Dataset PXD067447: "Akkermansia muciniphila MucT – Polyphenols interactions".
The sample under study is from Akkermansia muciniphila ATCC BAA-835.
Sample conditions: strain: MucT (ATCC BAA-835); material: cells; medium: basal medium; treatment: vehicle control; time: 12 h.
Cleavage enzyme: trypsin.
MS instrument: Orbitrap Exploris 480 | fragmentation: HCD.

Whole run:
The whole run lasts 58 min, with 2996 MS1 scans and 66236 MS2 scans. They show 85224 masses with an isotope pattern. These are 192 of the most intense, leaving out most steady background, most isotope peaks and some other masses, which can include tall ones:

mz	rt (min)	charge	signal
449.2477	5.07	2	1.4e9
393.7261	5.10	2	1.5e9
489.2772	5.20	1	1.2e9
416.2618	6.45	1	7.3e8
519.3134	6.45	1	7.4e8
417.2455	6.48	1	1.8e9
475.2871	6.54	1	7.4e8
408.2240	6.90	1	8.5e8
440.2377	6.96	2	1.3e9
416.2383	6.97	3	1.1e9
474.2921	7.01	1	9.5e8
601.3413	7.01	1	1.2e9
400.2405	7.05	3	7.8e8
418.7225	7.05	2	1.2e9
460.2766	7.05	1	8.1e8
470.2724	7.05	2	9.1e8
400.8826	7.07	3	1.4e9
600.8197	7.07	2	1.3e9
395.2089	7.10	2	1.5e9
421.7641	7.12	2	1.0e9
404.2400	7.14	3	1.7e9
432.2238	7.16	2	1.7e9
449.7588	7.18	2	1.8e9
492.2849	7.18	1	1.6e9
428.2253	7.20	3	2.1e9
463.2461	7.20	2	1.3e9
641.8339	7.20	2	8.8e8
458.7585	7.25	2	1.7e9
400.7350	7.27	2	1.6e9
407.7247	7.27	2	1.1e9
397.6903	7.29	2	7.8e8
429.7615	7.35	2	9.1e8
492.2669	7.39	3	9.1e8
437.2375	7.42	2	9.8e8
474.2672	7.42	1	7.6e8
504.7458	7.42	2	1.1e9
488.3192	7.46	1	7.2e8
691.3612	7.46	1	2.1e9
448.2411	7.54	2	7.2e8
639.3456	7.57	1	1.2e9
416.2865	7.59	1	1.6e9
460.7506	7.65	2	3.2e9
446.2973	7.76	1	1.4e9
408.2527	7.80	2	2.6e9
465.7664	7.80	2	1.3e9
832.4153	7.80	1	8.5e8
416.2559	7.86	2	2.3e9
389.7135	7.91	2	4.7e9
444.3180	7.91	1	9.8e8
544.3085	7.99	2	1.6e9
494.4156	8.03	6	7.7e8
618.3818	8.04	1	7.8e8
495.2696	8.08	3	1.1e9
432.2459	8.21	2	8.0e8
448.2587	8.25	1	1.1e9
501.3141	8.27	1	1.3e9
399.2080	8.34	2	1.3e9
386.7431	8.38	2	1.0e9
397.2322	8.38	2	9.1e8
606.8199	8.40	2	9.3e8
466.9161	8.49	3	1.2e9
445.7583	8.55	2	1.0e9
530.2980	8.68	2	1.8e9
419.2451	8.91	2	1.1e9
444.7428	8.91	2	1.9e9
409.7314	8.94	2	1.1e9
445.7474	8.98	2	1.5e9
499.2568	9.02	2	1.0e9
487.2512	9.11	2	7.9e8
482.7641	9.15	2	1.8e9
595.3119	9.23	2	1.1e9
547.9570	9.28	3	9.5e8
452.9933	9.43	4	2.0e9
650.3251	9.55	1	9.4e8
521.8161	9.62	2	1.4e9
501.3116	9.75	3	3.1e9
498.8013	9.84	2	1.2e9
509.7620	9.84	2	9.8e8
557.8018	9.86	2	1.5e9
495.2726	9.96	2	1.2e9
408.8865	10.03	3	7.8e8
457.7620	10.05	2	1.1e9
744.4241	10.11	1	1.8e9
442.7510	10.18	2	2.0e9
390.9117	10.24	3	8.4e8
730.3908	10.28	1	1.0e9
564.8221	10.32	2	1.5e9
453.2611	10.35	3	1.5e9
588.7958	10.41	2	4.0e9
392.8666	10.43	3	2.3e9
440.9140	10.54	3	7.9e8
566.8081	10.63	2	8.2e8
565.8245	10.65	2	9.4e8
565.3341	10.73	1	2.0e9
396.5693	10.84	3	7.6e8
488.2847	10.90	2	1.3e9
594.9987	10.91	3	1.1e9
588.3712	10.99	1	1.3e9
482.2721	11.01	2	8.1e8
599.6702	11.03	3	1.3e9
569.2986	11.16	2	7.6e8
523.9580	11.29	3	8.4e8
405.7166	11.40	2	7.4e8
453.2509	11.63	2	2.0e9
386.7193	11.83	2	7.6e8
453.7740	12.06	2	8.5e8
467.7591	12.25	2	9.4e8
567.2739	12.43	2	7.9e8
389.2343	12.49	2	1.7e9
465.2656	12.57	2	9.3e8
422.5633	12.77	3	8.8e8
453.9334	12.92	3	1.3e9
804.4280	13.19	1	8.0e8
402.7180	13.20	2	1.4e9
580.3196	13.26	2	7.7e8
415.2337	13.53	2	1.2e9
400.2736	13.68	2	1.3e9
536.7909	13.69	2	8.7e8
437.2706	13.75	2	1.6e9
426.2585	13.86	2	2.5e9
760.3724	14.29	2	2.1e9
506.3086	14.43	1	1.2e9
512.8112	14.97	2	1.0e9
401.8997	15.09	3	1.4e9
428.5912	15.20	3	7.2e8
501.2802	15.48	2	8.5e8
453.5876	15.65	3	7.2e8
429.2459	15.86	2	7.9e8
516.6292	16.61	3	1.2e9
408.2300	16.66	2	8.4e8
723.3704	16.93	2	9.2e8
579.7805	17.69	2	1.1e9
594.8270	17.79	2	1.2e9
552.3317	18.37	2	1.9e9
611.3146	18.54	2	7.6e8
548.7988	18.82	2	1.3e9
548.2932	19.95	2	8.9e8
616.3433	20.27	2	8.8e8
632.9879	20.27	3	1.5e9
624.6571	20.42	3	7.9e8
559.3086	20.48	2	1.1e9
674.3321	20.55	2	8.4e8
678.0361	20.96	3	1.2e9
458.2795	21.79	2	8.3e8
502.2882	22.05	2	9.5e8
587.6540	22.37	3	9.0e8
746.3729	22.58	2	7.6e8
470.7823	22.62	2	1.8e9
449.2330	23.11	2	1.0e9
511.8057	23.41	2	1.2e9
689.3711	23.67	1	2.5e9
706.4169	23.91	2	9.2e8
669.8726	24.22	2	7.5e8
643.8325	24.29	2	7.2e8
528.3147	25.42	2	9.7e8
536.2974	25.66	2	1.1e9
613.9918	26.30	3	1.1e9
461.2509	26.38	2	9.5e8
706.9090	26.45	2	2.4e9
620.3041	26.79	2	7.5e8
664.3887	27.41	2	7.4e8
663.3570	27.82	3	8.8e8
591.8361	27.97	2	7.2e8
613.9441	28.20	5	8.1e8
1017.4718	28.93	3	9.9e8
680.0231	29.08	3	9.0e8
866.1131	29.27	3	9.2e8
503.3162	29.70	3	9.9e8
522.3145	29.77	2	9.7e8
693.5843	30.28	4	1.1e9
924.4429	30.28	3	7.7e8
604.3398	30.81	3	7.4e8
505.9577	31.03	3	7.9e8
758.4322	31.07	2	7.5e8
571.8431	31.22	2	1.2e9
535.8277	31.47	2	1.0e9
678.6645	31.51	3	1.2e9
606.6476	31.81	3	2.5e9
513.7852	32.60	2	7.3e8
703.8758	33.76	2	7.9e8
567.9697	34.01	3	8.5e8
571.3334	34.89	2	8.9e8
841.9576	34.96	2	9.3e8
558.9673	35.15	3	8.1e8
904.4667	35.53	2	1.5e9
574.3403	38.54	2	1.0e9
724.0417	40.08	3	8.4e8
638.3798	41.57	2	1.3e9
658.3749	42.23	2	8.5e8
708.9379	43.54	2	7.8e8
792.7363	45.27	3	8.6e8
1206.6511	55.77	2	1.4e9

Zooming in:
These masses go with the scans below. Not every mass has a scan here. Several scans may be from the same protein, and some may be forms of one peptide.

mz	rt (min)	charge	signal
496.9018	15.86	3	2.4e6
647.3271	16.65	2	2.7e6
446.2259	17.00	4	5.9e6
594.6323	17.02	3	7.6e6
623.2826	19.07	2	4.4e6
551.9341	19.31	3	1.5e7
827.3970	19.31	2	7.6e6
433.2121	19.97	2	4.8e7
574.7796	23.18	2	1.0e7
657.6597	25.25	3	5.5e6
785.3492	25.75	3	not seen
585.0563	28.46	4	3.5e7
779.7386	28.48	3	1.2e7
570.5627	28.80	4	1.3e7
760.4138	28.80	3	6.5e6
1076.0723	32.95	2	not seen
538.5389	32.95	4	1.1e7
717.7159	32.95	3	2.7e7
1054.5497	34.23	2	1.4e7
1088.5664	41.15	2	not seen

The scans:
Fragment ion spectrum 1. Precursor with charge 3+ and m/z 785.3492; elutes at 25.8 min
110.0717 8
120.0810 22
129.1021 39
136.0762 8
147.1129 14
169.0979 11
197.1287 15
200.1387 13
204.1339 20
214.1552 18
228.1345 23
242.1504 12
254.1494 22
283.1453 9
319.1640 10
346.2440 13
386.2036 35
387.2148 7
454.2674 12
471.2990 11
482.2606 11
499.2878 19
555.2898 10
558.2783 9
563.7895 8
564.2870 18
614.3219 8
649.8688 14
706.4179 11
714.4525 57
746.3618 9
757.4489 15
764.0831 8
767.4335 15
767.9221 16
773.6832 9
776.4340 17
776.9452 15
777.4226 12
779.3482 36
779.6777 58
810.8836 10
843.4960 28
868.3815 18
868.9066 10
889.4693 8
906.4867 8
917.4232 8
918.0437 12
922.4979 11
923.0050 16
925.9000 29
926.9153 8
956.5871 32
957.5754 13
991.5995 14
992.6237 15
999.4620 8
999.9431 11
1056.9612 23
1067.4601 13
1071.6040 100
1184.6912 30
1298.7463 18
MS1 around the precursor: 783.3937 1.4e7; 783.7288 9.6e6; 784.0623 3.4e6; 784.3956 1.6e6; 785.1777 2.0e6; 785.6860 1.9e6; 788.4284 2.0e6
Assigned peaks: H immonium at 110.0717, F immonium at 120.0810, y(1)-H2O at 129.1021, Y immonium at 136.0762, y(1) at 147.1129, y(2) at 204.1339, a(2) at 214.1552, b(2) at 242.1504, y(3) at 319.1640, y(13)++ at 746.3618, precursor-H2O+++ at 779.3482, precursor-NH3+++ at 779.6777, y(14)++ at 810.8836, y(15)++ at 868.3815, y(16)++ at 925.9000, y(18)++ at 1056.9612, b(18)-NH3++ at 1067.4601
Candidate peptides:
1. QLDFDDETGYRNHCVELDGK	strong, 90%
From: Type III restriction protein res subunit (Amuc_1522, B2ULF6)
Probably co-isolated: ASLNIDLEPTAVAKK, 2+, precursor 785.45. Ions: y(3) at 346.2440, b(4) at 386.2036, b(5) at 499.2878, y(7) at 714.4525, y(8) at 843.4960, y(10) at 1071.6040, y(11) at 1184.6912

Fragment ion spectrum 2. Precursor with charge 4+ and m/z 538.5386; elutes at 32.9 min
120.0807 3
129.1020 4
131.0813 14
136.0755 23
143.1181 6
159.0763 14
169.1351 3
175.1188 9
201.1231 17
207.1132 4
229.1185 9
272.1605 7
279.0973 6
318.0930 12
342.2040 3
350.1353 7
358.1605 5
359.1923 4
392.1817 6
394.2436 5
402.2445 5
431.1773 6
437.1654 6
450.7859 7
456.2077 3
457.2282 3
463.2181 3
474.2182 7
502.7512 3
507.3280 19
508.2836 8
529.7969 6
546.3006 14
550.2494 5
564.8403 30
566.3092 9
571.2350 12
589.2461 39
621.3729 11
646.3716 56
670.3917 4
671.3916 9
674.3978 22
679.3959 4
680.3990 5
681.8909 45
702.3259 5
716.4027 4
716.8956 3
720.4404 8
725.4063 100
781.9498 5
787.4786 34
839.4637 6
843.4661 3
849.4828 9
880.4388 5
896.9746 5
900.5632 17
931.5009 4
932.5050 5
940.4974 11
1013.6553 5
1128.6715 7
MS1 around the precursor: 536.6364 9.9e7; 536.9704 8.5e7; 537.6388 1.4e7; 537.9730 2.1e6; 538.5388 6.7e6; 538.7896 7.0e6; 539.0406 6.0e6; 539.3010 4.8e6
Assigned peaks: a(2) at 131.0813, Y immonium at 136.0755, b(2) at 159.0763, y(1) at 175.1188, internal LS at 201.1231, internal DI at 229.1185, b(3) at 272.1605, internal YD at 279.0973, internal SDD at 318.0930, internal DLI at 342.2040, internal AYD at 350.1353, b(4) at 359.1923, internal YDL at 392.1817, y(6)++ at 394.2436, internal LSDD at 431.1773, internal SAYD at 437.1654, y(7)++ at 450.7859, b(5)-H2O at 456.2077, internal AYDL at 463.2181, b(5) at 474.2182, y(8)++ at 507.3280, y(4) at 546.3006, y(9)++ at 564.8403, b(6)-H2O at 571.2350, b(6) at 589.2461, y(10)++ at 646.3716, y(5) at 674.3978, y(11)++ at 681.8909, b(7) at 702.3259, y(12)-H2O++ at 716.4027, y(12)-NH3++ at 716.8956, y(12)++ at 725.4063, y(13)++ at 781.9498, y(6) at 787.4786, y(14)++ at 839.4637, y(15)++ at 896.9746, y(7) at 900.5632, y(16)++ at 940.4974, y(8) at 1013.6553, y(9) at 1128.6715
Candidate peptides:
1. TGLSDDISAYDLILKNKER	very strong, 99%
From: Type III restriction protein res subunit (Amuc_1522, B2ULF6)

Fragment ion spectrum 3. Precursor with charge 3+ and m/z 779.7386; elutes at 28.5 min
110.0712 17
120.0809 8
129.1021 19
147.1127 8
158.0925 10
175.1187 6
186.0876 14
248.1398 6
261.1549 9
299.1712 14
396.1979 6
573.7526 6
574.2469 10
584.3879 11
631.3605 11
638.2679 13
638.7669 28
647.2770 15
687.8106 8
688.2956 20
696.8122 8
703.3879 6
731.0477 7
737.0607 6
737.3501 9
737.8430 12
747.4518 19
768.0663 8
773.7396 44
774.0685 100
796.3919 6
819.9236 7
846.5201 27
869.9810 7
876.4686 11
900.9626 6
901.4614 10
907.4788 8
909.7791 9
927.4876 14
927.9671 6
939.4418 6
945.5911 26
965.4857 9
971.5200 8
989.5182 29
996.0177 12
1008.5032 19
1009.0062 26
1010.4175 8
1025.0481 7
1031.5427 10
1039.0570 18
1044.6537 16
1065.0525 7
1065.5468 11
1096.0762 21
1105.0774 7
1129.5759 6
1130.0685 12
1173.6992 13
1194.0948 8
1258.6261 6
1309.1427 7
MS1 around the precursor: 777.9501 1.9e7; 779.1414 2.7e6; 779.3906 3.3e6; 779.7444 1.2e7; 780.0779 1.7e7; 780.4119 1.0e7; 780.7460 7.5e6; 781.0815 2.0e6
Assigned peaks: H immonium at 110.0712, F immonium at 120.0809, y(1)-NH3 at 158.0925, y(1) at 175.1187, a(2) at 248.1398, b(10)-H2O++ at 573.7526, b(10)-NH3++ at 574.2469, y(5) at 584.3879, b(11)-H2O++ at 638.2679, b(11)-NH3++ at 638.7669, b(11)++ at 647.2770, b(12)-H2O++ at 687.8106, b(12)-NH3++ at 688.2956, b(12)++ at 696.8122, b(13)-H2O++ at 737.3501, b(13)-NH3++ at 737.8430, y(6) at 747.4518, precursor-H2O+++ at 773.7396, precursor-NH3+++ at 774.0685, y(7) at 846.5201, y(15)++ at 869.9810, y(16)++ at 927.4876, y(8) at 945.5911, y(17)++ at 996.0177, b(9)-NH3 at 1010.4175, y(18)++ at 1031.5427, y(9) at 1044.6537, y(19)-H2O++ at 1096.0762, y(19)++ at 1105.0774, y(10) at 1173.6992
Candidate peptides:
1. QFAHDLDEAHEVVVYAKLPR	very strong, 99%
From: Type III restriction protein res subunit (Amuc_1522, B2ULF6)

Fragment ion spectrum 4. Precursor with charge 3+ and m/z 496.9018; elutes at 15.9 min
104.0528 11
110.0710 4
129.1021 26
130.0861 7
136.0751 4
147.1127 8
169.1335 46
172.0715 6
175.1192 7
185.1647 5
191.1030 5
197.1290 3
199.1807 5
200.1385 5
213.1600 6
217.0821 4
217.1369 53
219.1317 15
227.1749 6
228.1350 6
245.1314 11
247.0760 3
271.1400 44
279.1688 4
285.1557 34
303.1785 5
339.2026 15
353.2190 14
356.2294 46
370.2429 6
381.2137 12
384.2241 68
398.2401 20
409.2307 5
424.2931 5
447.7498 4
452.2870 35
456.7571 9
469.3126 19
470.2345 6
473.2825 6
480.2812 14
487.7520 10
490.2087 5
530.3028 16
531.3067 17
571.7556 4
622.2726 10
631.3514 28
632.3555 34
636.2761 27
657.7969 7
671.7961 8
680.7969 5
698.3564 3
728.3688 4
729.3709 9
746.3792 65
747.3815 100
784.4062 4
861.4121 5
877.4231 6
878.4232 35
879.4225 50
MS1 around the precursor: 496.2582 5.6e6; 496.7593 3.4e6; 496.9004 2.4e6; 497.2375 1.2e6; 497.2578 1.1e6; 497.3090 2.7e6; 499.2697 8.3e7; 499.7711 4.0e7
Assigned peaks: M immonium at 104.0528, y(1)-H2O at 129.1021, y(1)-NH3 at 130.0861, Y immonium at 136.0751, y(1) at 147.1127, y(2)-H2O at 200.1385, b(4) at 490.2087, b(9)++ at 571.7556, b(10)++ at 636.2761, b(11)++ at 671.7961
Candidate peptides:
1. SRMDFDRAYEAK	strong, 90%
From: Type III restriction protein res subunit (Amuc_1522, B2ULF6)

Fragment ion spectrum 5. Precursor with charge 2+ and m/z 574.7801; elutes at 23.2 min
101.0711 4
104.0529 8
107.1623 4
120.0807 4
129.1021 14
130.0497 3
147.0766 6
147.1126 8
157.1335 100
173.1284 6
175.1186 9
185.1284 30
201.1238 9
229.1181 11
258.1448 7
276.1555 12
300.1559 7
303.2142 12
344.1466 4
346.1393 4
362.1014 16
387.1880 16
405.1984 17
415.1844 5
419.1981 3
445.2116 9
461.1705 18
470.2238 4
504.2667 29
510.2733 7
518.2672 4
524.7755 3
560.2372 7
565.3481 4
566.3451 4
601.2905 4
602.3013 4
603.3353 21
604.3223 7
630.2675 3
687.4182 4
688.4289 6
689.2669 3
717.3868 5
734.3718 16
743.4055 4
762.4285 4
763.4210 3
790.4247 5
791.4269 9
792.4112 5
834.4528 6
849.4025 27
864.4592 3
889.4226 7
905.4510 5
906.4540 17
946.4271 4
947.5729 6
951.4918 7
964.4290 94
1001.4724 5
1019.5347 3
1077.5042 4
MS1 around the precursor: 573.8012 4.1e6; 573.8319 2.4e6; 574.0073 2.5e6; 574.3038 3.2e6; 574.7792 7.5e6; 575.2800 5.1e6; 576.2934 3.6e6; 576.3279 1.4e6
Assigned peaks: M immonium at 104.0529, y(1)-H2O at 129.1021, y(1) at 147.1126, a(2) at 157.1335, b(2) at 185.1284, internal LD-CO at 201.1238, internal LD at 229.1181, y(2)-H2O at 258.1448, y(2) at 276.1555, b(3) at 300.1559, internal LDD at 344.1466, internal DDM at 362.1014, y(3)-H2O at 387.1880, y(3) at 405.1984, b(4) at 415.1844, internal DMVV at 445.2116, internal DDMV at 461.1705, y(4) at 504.2667, y(5) at 603.3353, y(6) at 734.3718, y(7) at 849.4025, y(8)-H2O at 946.4271, y(8) at 964.4290, y(9) at 1077.5042
Candidate peptides:
1. ALDDMVVEEK	very strong, 99%
From: Type III restriction protein res subunit (Amuc_1522, B2ULF6)

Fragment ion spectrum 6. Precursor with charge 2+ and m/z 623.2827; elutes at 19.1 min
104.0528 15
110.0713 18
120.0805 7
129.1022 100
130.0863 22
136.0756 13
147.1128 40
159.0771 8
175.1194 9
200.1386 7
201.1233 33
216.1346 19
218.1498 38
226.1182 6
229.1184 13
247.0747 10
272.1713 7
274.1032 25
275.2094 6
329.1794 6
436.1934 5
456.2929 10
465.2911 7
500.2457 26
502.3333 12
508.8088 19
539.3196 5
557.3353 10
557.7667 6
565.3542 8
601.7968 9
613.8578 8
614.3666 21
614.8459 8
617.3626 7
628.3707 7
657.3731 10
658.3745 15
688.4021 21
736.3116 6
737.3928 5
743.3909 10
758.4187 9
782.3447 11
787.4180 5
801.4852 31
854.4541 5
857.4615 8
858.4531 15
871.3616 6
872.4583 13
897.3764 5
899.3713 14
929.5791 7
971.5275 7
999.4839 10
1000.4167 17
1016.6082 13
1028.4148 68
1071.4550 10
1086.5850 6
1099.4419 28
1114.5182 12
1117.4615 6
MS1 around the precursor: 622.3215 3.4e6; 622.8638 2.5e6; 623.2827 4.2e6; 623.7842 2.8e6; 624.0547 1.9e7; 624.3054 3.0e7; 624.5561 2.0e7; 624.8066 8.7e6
Assigned peaks: M immonium at 104.0528, F immonium at 120.0805, y(1)-H2O at 129.1022, y(1)-NH3 at 130.0863, Y immonium at 136.0756, y(1) at 147.1128, y(2)-H2O at 200.1386, y(2)-NH3 at 201.1233, y(2) at 218.1498, b(2) at 247.0747, y(3)-H2O at 329.1794, y(8)++ at 500.2457, y(9)++ at 557.7667, b(6) at 736.3116, y(6) at 737.3928, b(7) at 899.3713, y(8) at 999.4839, a(8) at 1000.4167, b(8) at 1028.4148, a(9) at 1071.4550, b(9) at 1099.4419, y(9) at 1114.5182
Candidate peptides:
1. MDFDRAYEAK	very strong, 99%
From: Type III restriction protein res subunit (Amuc_1522, B2ULF6)
Probably co-isolated: DLSKLADLNKK, 2+, precursor 622.87. Ions: b(2) at 229.1184, y(2) at 275.2094, y(4) at 502.3333, y(5) at 617.3626, b(6) at 628.3707, y(6) at 688.4021, b(7) at 743.3909, y(7) at 801.4852, y(8) at 929.5791, y(9) at 1016.6082

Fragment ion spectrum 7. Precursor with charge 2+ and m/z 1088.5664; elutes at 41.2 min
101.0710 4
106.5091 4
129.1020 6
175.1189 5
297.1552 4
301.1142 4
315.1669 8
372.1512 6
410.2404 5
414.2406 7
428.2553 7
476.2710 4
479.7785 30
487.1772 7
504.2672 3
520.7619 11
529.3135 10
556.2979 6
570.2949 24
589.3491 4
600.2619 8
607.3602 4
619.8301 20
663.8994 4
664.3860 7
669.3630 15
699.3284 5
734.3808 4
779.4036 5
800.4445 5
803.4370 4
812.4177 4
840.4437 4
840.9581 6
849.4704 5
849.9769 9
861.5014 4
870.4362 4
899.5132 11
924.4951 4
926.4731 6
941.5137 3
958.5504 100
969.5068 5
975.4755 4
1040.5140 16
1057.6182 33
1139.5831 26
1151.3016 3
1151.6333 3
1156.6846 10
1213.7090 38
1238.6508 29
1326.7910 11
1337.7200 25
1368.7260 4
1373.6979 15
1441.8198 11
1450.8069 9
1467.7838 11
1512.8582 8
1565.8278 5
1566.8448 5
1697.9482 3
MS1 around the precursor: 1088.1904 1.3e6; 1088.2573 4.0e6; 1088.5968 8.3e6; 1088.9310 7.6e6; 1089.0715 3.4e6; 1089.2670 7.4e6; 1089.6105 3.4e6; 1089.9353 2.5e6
Assigned peaks: y(1)-H2O at 129.1020, b(4)-H2O at 410.2404, b(4) at 428.2553, y(4) at 504.2672, y(6) at 734.3808, b(7) at 803.4370, y(17)++ at 975.4755, y(12) at 1373.6979
Candidate peptides:
1. LINSIFDPKALDDMVVEEK	strong, 90%
From: Type III restriction protein res subunit (Amuc_1522, B2ULF6)
Probably co-isolated: VSQVIHDFNVVVIDGGAADLGVVPGSKLAVMR, 3+, precursor 1088.26. Ions: y(1) at 175.1189, b(3) at 315.1669, y(4) at 476.2710, y(5) at 589.3491, b(7) at 779.4036, y(8) at 861.5014, b(8) at 926.4731, y(9) at 958.5504, b(9) at 1040.5140, y(10) at 1057.6182, b(10) at 1139.5831, y(11) at 1156.6846, y(12) at 1213.7090, b(11) at 1238.6508, y(13) at 1326.7910, b(12) at 1337.7200, y(14) at 1441.8198, b(13) at 1450.8069, y(15) at 1512.8582, y(18) at 1697.9482

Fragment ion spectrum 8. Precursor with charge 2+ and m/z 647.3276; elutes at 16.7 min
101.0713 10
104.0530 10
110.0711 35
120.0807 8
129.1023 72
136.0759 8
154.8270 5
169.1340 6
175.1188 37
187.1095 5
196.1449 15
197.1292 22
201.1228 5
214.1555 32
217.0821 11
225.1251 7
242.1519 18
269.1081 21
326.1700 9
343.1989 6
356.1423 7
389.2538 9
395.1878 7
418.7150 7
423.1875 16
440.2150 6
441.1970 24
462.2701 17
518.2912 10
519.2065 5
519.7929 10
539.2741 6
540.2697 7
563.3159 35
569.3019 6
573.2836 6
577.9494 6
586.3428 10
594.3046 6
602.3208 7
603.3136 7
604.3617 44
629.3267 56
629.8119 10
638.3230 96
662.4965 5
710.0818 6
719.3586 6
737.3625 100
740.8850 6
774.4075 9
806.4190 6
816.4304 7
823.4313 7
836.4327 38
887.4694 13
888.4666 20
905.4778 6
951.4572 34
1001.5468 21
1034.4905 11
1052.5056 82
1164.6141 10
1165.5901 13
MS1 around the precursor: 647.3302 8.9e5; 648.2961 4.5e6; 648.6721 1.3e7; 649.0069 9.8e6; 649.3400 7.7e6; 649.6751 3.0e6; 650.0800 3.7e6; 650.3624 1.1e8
Assigned peaks: a(1) at 101.0713, y(1) at 175.1188, internal TV at 201.1228, a(2) at 214.1555, internal TD at 217.0821, b(2)-NH3 at 225.1251, b(2) at 242.1519, b(3)-NH3 at 326.1700, b(3) at 343.1989, y(7)++ at 418.7150, b(4)-H2O at 440.2150, b(4)-NH3 at 441.1970, y(4) at 462.2701, b(5)-NH3 at 540.2697, y(5) at 563.3159, precursor-H2O++ at 638.3230, y(6)-H2O at 719.3586, y(6) at 737.3625, y(7) at 836.4327, y(8) at 951.4572, y(9)-H2O at 1034.4905, y(9) at 1052.5056, y(10) at 1165.5901
Candidate peptides:
1. QLTDVC(pam)TSTVR	strong, 90%
From: Type III restriction protein res subunit (Amuc_1522, B2ULF6)

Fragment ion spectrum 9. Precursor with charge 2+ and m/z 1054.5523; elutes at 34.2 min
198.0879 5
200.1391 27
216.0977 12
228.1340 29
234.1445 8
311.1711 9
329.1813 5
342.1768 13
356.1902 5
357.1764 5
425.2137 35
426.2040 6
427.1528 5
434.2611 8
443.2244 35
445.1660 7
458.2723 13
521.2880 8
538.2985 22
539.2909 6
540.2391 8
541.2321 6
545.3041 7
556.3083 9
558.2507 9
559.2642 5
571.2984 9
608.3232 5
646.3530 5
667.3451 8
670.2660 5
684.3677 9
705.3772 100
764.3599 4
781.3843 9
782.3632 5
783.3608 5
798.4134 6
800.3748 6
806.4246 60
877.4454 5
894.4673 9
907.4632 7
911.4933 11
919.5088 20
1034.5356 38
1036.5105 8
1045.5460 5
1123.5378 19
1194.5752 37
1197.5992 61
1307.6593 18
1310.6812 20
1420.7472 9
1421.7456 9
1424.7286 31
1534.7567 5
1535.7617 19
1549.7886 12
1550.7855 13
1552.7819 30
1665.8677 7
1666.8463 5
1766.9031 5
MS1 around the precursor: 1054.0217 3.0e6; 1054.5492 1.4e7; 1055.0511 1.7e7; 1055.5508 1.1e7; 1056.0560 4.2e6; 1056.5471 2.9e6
Assigned peaks: internal NT-H2O at 198.0879, a(2) at 200.1391, internal NT at 216.0977, b(2) at 228.1340, y(2) at 234.1445, internal INT-H2O at 311.1711, internal INT at 329.1813, b(3) at 342.1768, internal IQN at 356.1902, b(4)-H2O at 425.2137, y(4) at 434.2611, b(4) at 443.2244, y(5) at 521.2880, b(5)-H2O at 538.2985, b(5) at 556.3083, y(6) at 608.3232, b(6)-NH3 at 667.3451, b(6) at 684.3677, y(7) at 705.3772, b(7)-NH3 at 781.3843, b(7) at 798.4134, y(8) at 806.4246, b(8)-NH3 at 894.4673, b(8) at 911.4933, y(9) at 919.5088, y(10) at 1034.5356, precursor-H2O++ at 1045.5460, y(11) at 1197.5992, y(12) at 1310.6812, y(13) at 1424.7286, y(14)-NH3 at 1535.7617, y(14) at 1552.7819, y(15) at 1665.8677, y(16) at 1766.9031
Candidate peptides:
1. NINTIQNLYDITPSSSLSK	very strong, 99%
From: Type III restriction protein res subunit (Amuc_1522, B2ULF6)
Probably co-isolated: ESNNIELIASENFTSPSVR, 2+, precursor 1054.01. Ions: b(4) at 445.1660, y(4) at 458.2723, y(5) at 545.3041, b(5) at 558.2507, y(6) at 646.3530, b(7) at 800.3748, y(8) at 907.4632, y(9) at 1036.5105, y(10) at 1123.5378, y(11) at 1194.5752, y(12) at 1307.6593, y(13) at 1420.7472, y(14) at 1549.7886

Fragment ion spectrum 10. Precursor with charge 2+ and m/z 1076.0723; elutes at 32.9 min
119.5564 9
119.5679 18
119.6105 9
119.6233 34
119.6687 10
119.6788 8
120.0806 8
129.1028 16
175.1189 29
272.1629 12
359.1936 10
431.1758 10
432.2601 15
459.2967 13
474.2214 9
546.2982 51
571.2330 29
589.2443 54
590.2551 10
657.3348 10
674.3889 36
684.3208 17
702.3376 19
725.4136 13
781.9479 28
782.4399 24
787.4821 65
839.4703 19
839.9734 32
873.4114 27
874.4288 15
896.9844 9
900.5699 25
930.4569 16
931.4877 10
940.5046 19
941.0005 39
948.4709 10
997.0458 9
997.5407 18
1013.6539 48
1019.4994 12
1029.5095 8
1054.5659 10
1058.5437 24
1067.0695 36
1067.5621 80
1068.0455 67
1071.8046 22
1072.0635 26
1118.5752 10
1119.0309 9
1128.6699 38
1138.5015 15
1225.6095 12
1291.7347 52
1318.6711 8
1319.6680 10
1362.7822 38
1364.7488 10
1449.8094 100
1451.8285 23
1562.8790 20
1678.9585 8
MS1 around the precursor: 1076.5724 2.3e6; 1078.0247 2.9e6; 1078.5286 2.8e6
The same neutral mass as scan 2, in a different charge state and at about the same time. Recurring here: scan 2's y(7), y(8), y(9), y(12)++, y(13)++, y(14)++, y(15)++ and y(16)++.
Assigned peaks: y(1) at 175.1189, b(3) at 272.1629, b(4) at 359.1936, y(3) at 432.2601, b(5) at 474.2214, y(4) at 546.2982, b(6)-H2O at 571.2330, b(6) at 589.2443, y(5) at 674.3889, b(7)-H2O at 684.3208, b(7) at 702.3376, y(12)++ at 725.4136, y(13)++ at 781.9479, y(6) at 787.4821, y(14)++ at 839.4703, y(14)++ M+1 at 839.9734, y(15)++ at 896.9844, y(7) at 900.5699, y(16)-H2O++ at 931.4877, y(16)++ at 940.5046, y(16)++ M+1 at 941.0005, y(17)++ at 997.0458, y(17)++ M+1 at 997.5407, y(8) at 1013.6539, precursor-H2O++ at 1067.0695, precursor-NH3++ at 1067.5621, y(9) at 1128.6699, b(11) at 1138.5015, y(10) at 1291.7347, y(11) at 1362.7822, y(12) at 1449.8094, y(13) at 1562.8790
Candidate peptides:
1. TGLSDDISAYDLILKNKER	very strong, 99%
From: Type III restriction protein res subunit (Amuc_1522, B2ULF6)

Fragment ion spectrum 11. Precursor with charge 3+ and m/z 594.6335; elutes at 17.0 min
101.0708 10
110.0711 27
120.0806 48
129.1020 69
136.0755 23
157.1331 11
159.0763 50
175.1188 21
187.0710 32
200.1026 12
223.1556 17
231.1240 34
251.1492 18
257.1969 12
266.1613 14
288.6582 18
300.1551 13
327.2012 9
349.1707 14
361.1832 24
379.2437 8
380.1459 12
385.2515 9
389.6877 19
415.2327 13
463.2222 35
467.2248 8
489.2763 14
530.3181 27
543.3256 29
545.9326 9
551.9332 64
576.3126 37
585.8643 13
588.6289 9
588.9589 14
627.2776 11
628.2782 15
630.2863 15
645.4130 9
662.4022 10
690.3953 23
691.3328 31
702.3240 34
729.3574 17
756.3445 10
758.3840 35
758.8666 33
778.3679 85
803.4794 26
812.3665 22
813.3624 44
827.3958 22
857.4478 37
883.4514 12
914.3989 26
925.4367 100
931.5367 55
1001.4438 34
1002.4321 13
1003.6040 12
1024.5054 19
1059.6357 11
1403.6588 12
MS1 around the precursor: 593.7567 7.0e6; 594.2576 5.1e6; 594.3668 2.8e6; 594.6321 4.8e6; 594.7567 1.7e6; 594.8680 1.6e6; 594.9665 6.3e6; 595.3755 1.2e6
Assigned peaks: H immonium at 110.0711, F immonium at 120.0806, Y immonium at 136.0755, internal GE-CO at 159.0763, y(1) at 175.1188, internal GE at 187.0710, internal HI-CO at 223.1556, internal HI at 251.1492, b(2) at 266.1613, y(5)++ at 288.6582, y(3) at 361.1832, b(3) at 379.2437, internal TDY at 380.1459, y(7)++ at 389.6877, y(8)++ at 463.2222, internal HITD at 467.2248, y(4) at 489.2763, y(14)+++ at 551.9332, y(5) at 576.3126, precursor-H2O+++ at 588.6289, precursor-NH3+++ at 588.9589, y(6) at 691.3328, y(12)++ at 702.3240, b(6) at 758.3840, y(13)++ at 758.8666, y(7) at 778.3679, y(14)++ at 827.3958, b(7) at 857.4478, y(8) at 925.4367, y(9) at 1024.5054
Candidate peptides:
1. KHITDYVFSDSKGER	very strong, 99%
From: Type III restriction protein res subunit (Amuc_1522, B2ULF6)
Probably co-isolated: KKQLFPAISR, 2+, precursor 594.37. Ions: b(2) at 257.1969, y(5) at 543.3256, y(6) at 690.3953, y(7) at 803.4794, y(8) at 931.5367, y(9) at 1059.6357

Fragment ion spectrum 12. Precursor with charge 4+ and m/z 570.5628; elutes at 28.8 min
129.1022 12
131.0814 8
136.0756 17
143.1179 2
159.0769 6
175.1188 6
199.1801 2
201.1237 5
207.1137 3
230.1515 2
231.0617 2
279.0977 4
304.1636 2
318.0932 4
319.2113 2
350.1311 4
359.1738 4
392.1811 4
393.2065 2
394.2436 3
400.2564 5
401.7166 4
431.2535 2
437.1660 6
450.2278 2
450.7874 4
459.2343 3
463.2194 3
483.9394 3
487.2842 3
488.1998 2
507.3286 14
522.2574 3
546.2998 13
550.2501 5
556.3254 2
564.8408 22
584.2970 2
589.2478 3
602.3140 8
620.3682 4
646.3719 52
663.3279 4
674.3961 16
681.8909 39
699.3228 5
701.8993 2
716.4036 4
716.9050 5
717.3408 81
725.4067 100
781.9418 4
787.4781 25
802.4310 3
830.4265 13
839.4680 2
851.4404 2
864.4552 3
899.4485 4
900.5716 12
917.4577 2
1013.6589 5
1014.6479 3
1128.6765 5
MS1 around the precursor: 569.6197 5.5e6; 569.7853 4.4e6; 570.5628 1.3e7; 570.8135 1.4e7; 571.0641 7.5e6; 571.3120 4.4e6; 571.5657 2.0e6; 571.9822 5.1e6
Against scan 10, the neutral mass is about 128.09 Da heavier. Shared peaks include scan 10's y(5), y(6), y(7), y(8), y(9), y(12)++, y(13)++ and y(14)++. Shifted by that mass: that scan's b(3) to 400.2564 (b(4) here), b(4) to 487.2842 (b(5) here), b(5) to 602.3140 (b(6) here), b(6) to 717.3408 (b(7) here), b(7) to 830.4265 (b(8) here).
Assigned peaks: internal TG-CO at 131.0814, Y immonium at 136.0756, internal TG at 159.0769, y(1) at 175.1188, internal LS at 201.1237, b(2) at 230.1515, internal DD at 231.0617, internal YD at 279.0977, y(2) at 304.1636, internal SDD at 318.0932, b(7)++ at 359.1738, internal YDL at 392.1811, y(6)++ at 394.2436, b(4) at 400.2564, y(10)+++ at 431.2535, internal SAYD at 437.1660, b(9)-H2O++ at 450.2278, y(7)++ at 450.7874, b(9)++ at 459.2343, internal AYDL at 463.2194, y(12)+++ at 483.9394, b(5) at 487.2842, y(8)++ at 507.3286, y(4) at 546.2998, y(9)-NH3++ at 556.3254, y(9)++ at 564.8408, b(6)-H2O at 584.2970, b(6) at 602.3140, y(10)++ at 646.3719, y(5) at 674.3961, y(11)++ at 681.8909, b(7)-H2O at 699.3228, y(12)-H2O++ at 716.4036, y(12)-H2O++ M+1 at 716.9050, b(7) at 717.3408, y(12)++ at 725.4067, y(13)++ at 781.9418, y(6) at 787.4781, a(8) at 802.4310, b(8) at 830.4265, y(14)++ at 839.4680, b(9)-H2O at 899.4485, y(7) at 900.5716, b(9) at 917.4577, y(8) at 1013.6589, y(9) at 1128.6765
Candidate peptides:
1. KTGLSDDISAYDLILKNKER	very strong, 99%
From: Type III restriction protein res subunit (Amuc_1522, B2ULF6)

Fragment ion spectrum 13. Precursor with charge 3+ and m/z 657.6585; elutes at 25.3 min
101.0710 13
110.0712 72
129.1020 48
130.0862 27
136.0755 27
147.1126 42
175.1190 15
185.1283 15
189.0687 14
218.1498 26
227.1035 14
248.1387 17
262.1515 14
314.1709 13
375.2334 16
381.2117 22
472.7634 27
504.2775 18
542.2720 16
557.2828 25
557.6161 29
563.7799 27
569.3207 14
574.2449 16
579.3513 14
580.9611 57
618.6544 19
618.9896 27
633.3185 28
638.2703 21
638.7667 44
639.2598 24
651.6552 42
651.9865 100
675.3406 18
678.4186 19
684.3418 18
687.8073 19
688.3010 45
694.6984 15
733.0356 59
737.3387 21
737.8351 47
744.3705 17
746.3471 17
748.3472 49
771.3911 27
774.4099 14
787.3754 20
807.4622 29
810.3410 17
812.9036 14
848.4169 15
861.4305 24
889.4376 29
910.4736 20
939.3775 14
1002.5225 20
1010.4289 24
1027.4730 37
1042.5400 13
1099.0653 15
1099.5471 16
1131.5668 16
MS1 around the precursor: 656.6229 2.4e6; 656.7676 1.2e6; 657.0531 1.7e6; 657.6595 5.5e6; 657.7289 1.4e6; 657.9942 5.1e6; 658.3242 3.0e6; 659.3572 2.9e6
Relative to scan 3, the neutral mass is about 366.24 Da lighter. Moved by the same mass: that scan's y(5) to 218.1498 (y(2) here), y(6) to 381.2117 (y(3) here), y(8) to 579.3513 (y(5) here), y(9) to 678.4186 (y(6) here), y(10) to 807.4622 (y(7) here).
Assigned peaks: a(1) at 101.0710, H immonium at 110.0712, y(1)-H2O at 129.1020, y(1)-NH3 at 130.0862, Y immonium at 136.0755, y(1) at 147.1126, y(2) at 218.1498, a(2) at 248.1387, y(3) at 381.2117, y(8)++ at 472.7634, y(14)+++ at 542.2720, b(10)-NH3++ at 574.2449, y(5) at 579.3513, b(11)-H2O++ at 638.2703, b(11)-NH3++ at 638.7667, precursor-H2O+++ at 651.6552, precursor-NH3+++ at 651.9865, y(6) at 678.4186, b(12)-H2O++ at 687.8073, b(12)-NH3++ at 688.3010, b(13)-H2O++ at 737.3387, b(13)-NH3++ at 737.8351, y(13)++ at 744.3705, b(13)++ at 746.3471, b(14)-NH3++ at 787.3754, y(7) at 807.4622, b(7)-NH3 at 810.3410, y(14)++ at 812.9036, y(15)++ at 848.4169, b(8)-NH3 at 939.3775, b(9)-NH3 at 1010.4289
Candidate peptides:
1. QFAHDLDEAHEVVVYAK	very strong, 99%
From: Type III restriction protein res subunit (Amuc_1522, B2ULF6)
Probably co-isolated: ERVPSGMHARPSVHQALLDDPELDEEISR, 5+, precursor 657.53. Ions: y(1) at 175.1190, y(2) at 262.1515, y(3) at 375.2334, y(4) at 504.2775, y(5) at 633.3185, y(6) at 748.3472, y(7) at 861.4305

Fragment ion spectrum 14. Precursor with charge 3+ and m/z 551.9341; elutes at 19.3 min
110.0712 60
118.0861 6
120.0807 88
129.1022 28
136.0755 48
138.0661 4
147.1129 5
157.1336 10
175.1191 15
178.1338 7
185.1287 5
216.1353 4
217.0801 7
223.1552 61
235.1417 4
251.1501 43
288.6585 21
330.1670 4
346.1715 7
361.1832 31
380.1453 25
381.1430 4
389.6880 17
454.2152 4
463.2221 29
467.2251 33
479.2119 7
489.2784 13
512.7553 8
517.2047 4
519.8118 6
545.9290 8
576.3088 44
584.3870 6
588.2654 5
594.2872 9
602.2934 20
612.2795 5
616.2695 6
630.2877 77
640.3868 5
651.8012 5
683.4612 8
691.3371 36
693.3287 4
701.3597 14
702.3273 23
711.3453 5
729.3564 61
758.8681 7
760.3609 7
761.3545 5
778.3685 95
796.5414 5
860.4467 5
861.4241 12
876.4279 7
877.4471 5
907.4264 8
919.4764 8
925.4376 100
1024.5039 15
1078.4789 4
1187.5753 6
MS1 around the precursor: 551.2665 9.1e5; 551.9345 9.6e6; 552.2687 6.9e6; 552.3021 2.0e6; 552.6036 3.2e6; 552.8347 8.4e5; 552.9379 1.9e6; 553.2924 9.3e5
Relative to scan 11, this peptide measures about 128.10 Da lighter. Shared peaks include that scan's y(6), y(7), y(7)++, y(8), y(8)++, y(9), y(12)++ and y(13)++. Moved by the same mass: scan 11's b(3) to 251.1501 (b(2) here), b(6) to 630.2877 (b(5) here), b(7) to 729.3564 (b(6) here).
Assigned peaks: H immonium at 110.0712, F immonium at 120.0807, Y immonium at 136.0755, y(1) at 175.1191, internal SK at 216.1353, internal TD at 217.0801, a(2) at 223.1552, b(2) at 251.1501, y(5)++ at 288.6585, internal ITD at 330.1670, y(6)++ at 346.1715, y(3) at 361.1832, internal TDY at 380.1453, y(7)++ at 389.6880, y(8)-H2O++ at 454.2152, y(8)++ at 463.2221, b(4) at 467.2251, internal TDYV at 479.2119, y(4) at 489.2784, y(9)++ at 512.7553, precursor-H2O+++ at 545.9290, y(5) at 576.3088, y(10)++ at 594.2872, a(5) at 602.2934, b(5)-H2O at 612.2795, b(5) at 630.2877, y(11)++ at 651.8012, y(6) at 691.3371, a(6) at 701.3597, y(12)++ at 702.3273, b(6)-H2O at 711.3453, b(6) at 729.3564, y(13)++ at 758.8681, y(7)-H2O at 760.3609, y(7) at 778.3685, b(7) at 876.4279, y(8)-H2O at 907.4264, y(8) at 925.4376, y(9) at 1024.5039, b(9) at 1078.4789, y(10) at 1187.5753
Candidate peptides:
1. HITDYVFSDSKGER	very strong, 99%
From: Type III restriction protein res subunit (Amuc_1522, B2ULF6)

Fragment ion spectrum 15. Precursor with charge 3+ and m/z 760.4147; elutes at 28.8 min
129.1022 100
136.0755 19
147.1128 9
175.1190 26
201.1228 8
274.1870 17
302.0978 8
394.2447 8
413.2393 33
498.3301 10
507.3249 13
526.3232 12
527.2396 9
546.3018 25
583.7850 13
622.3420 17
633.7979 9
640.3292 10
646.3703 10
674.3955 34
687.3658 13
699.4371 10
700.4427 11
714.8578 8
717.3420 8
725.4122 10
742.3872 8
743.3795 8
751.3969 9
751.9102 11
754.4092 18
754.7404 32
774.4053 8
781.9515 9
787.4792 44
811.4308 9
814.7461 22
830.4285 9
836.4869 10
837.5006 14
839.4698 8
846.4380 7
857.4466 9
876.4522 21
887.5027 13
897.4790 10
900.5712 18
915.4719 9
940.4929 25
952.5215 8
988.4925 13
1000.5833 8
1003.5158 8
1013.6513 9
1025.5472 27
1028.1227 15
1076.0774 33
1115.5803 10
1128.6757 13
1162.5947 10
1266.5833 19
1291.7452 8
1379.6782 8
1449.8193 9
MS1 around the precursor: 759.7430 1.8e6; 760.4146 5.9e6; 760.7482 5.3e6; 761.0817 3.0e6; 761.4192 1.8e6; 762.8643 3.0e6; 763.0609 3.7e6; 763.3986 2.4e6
Same neutral mass as scan 12, in a different charge state and at about the same time. Shared peaks include scan 12's y(7), y(8), y(8)++, y(9), y(10)++, y(12)++, y(13)++ and y(14)++.
Assigned peaks: Y immonium at 136.0755, y(1) at 175.1190, internal LS at 201.1228, y(6)++ at 394.2447, y(8)-H2O++ at 498.3301, y(8)++ at 507.3249, y(4) at 546.3018, b(12)++ at 633.7979, y(10)++ at 646.3703, y(5) at 674.3955, b(7) at 717.3420, y(12)++ at 725.4122, precursor-H2O+++ at 754.4092, precursor-NH3+++ at 754.7404, y(13)++ at 781.9515, y(6) at 787.4792, b(8) at 830.4285, y(14)++ at 839.4698, y(7) at 900.5712, y(16)++ at 940.4929, b(10) at 988.4925, y(8) at 1013.6513, y(18)++ at 1025.5472, y(19)++ at 1076.0774, y(9) at 1128.6757, b(12) at 1266.5833, y(10) at 1291.7452, b(13) at 1379.6782, y(12) at 1449.8193
Candidate peptides:
1. KTGLSDDISAYDLILKNKER	very strong, 99%
From: Type III restriction protein res subunit (Amuc_1522, B2ULF6)

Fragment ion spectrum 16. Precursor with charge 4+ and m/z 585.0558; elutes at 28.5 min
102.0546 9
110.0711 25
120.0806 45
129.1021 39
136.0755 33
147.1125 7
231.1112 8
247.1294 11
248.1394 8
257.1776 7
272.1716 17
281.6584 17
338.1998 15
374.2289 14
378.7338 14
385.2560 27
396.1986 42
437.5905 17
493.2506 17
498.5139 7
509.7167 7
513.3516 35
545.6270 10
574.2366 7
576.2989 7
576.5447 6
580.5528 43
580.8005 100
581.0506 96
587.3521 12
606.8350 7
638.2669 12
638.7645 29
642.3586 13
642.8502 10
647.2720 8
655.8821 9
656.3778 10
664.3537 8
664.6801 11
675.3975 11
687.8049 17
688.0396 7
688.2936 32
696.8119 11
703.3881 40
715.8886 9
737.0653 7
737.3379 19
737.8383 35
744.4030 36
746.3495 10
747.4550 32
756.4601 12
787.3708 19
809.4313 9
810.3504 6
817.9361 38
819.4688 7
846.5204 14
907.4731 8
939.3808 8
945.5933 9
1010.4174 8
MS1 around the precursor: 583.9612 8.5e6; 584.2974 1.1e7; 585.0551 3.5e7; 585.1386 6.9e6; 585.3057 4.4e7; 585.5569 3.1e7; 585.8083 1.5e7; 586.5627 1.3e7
The same neutral mass as scan 3, in a different charge state and at about the same time. Recurring here: that scan's b(11)++, b(12)++, y(6), y(7) and y(8).
Assigned peaks: E immonium at 102.0546, H immonium at 110.0711, F immonium at 120.0806, Y immonium at 136.0755, a(2) at 248.1394, y(4)++ at 257.1776, y(2) at 272.1716, y(6)++ at 374.2289, y(3) at 385.2560, y(11)+++ at 437.5905, y(17)++++ at 498.5139, y(4) at 513.3516, b(10)-NH3++ at 574.2366, precursor-H2O++++ at 580.5528, precursor-NH3++++ at 580.8005, precursor-NH3++++ M+1 at 581.0506, y(10)++ at 587.3521, b(11)-H2O++ at 638.2669, b(11)-NH3++ at 638.7645, b(11)++ at 647.2720, y(11)++ at 655.8821, y(11)++ M+1 at 656.3778, y(17)+++ at 664.3537, b(12)-H2O++ at 687.8049, y(18)+++ at 688.0396, b(12)-NH3++ at 688.2936, b(12)++ at 696.8119, b(13)-H2O++ at 737.3379, b(13)-NH3++ at 737.8383, b(13)++ at 746.3495, y(6) at 747.4550, b(14)-NH3++ at 787.3708, b(7)-NH3 at 810.3504, y(7) at 846.5204, b(8)-NH3 at 939.3808, y(8) at 945.5933, b(9)-NH3 at 1010.4174
Candidate peptides:
1. QFAHDLDEAHEVVVYAKLPR	very strong, 99%
From: Type III restriction protein res subunit (Amuc_1522, B2ULF6)

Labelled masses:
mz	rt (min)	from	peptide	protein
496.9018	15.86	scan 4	SRMDFDRAYEAK	Type III restriction protein res subunit (B2ULF6)
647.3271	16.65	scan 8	QLTDVC(pam)TSTVR	Type III restriction protein res subunit (B2ULF6)
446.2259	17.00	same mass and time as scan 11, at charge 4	KHITDYVFSDSKGER	Type III restriction protein res subunit (B2ULF6)
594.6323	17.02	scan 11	KHITDYVFSDSKGER	Type III restriction protein res subunit (B2ULF6)
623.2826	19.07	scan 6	MDFDRAYEAK	Type III restriction protein res subunit (B2ULF6)
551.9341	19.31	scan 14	HITDYVFSDSKGER	Type III restriction protein res subunit (B2ULF6)
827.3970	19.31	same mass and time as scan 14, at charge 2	HITDYVFSDSKGER	Type III restriction protein res subunit (B2ULF6)
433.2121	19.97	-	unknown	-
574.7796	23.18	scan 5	ALDDMVVEEK	Type III restriction protein res subunit (B2ULF6)
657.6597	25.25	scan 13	QFAHDLDEAHEVVVYAK	Type III restriction protein res subunit (B2ULF6)
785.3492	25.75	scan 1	QLDFDDETGYRNHCVELDGK	Type III restriction protein res subunit (B2ULF6)
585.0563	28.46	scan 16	QFAHDLDEAHEVVVYAKLPR	Type III restriction protein res subunit (B2ULF6)
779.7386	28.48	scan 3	QFAHDLDEAHEVVVYAKLPR	Type III restriction protein res subunit (B2ULF6)
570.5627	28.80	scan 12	KTGLSDDISAYDLILKNKER	Type III restriction protein res subunit (B2ULF6)
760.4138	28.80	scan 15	KTGLSDDISAYDLILKNKER	Type III restriction protein res subunit (B2ULF6)
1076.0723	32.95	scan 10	TGLSDDISAYDLILKNKER	Type III restriction protein res subunit (B2ULF6)
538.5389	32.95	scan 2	TGLSDDISAYDLILKNKER	Type III restriction protein res subunit (B2ULF6)
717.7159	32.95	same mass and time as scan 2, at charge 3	TGLSDDISAYDLILKNKER	Type III restriction protein res subunit (B2ULF6)
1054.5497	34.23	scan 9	NINTIQNLYDITPSSSLSK	Type III restriction protein res subunit (B2ULF6)
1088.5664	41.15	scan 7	LINSIFDPKALDDMVVEEK	Type III restriction protein res subunit (B2ULF6)

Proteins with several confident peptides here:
- Scans 1, 2, 3, 4, 5, 6, 7, 8, 9, 10, 11, 12, 13, 14, 15 and 16: 13 peptides of Type III restriction protein res subunit (Amuc_1522, B2ULF6). These scans cover residues 44-63, 68-86, 494-513, 691-709, 791-801 and 879-925 of its 1008 residues.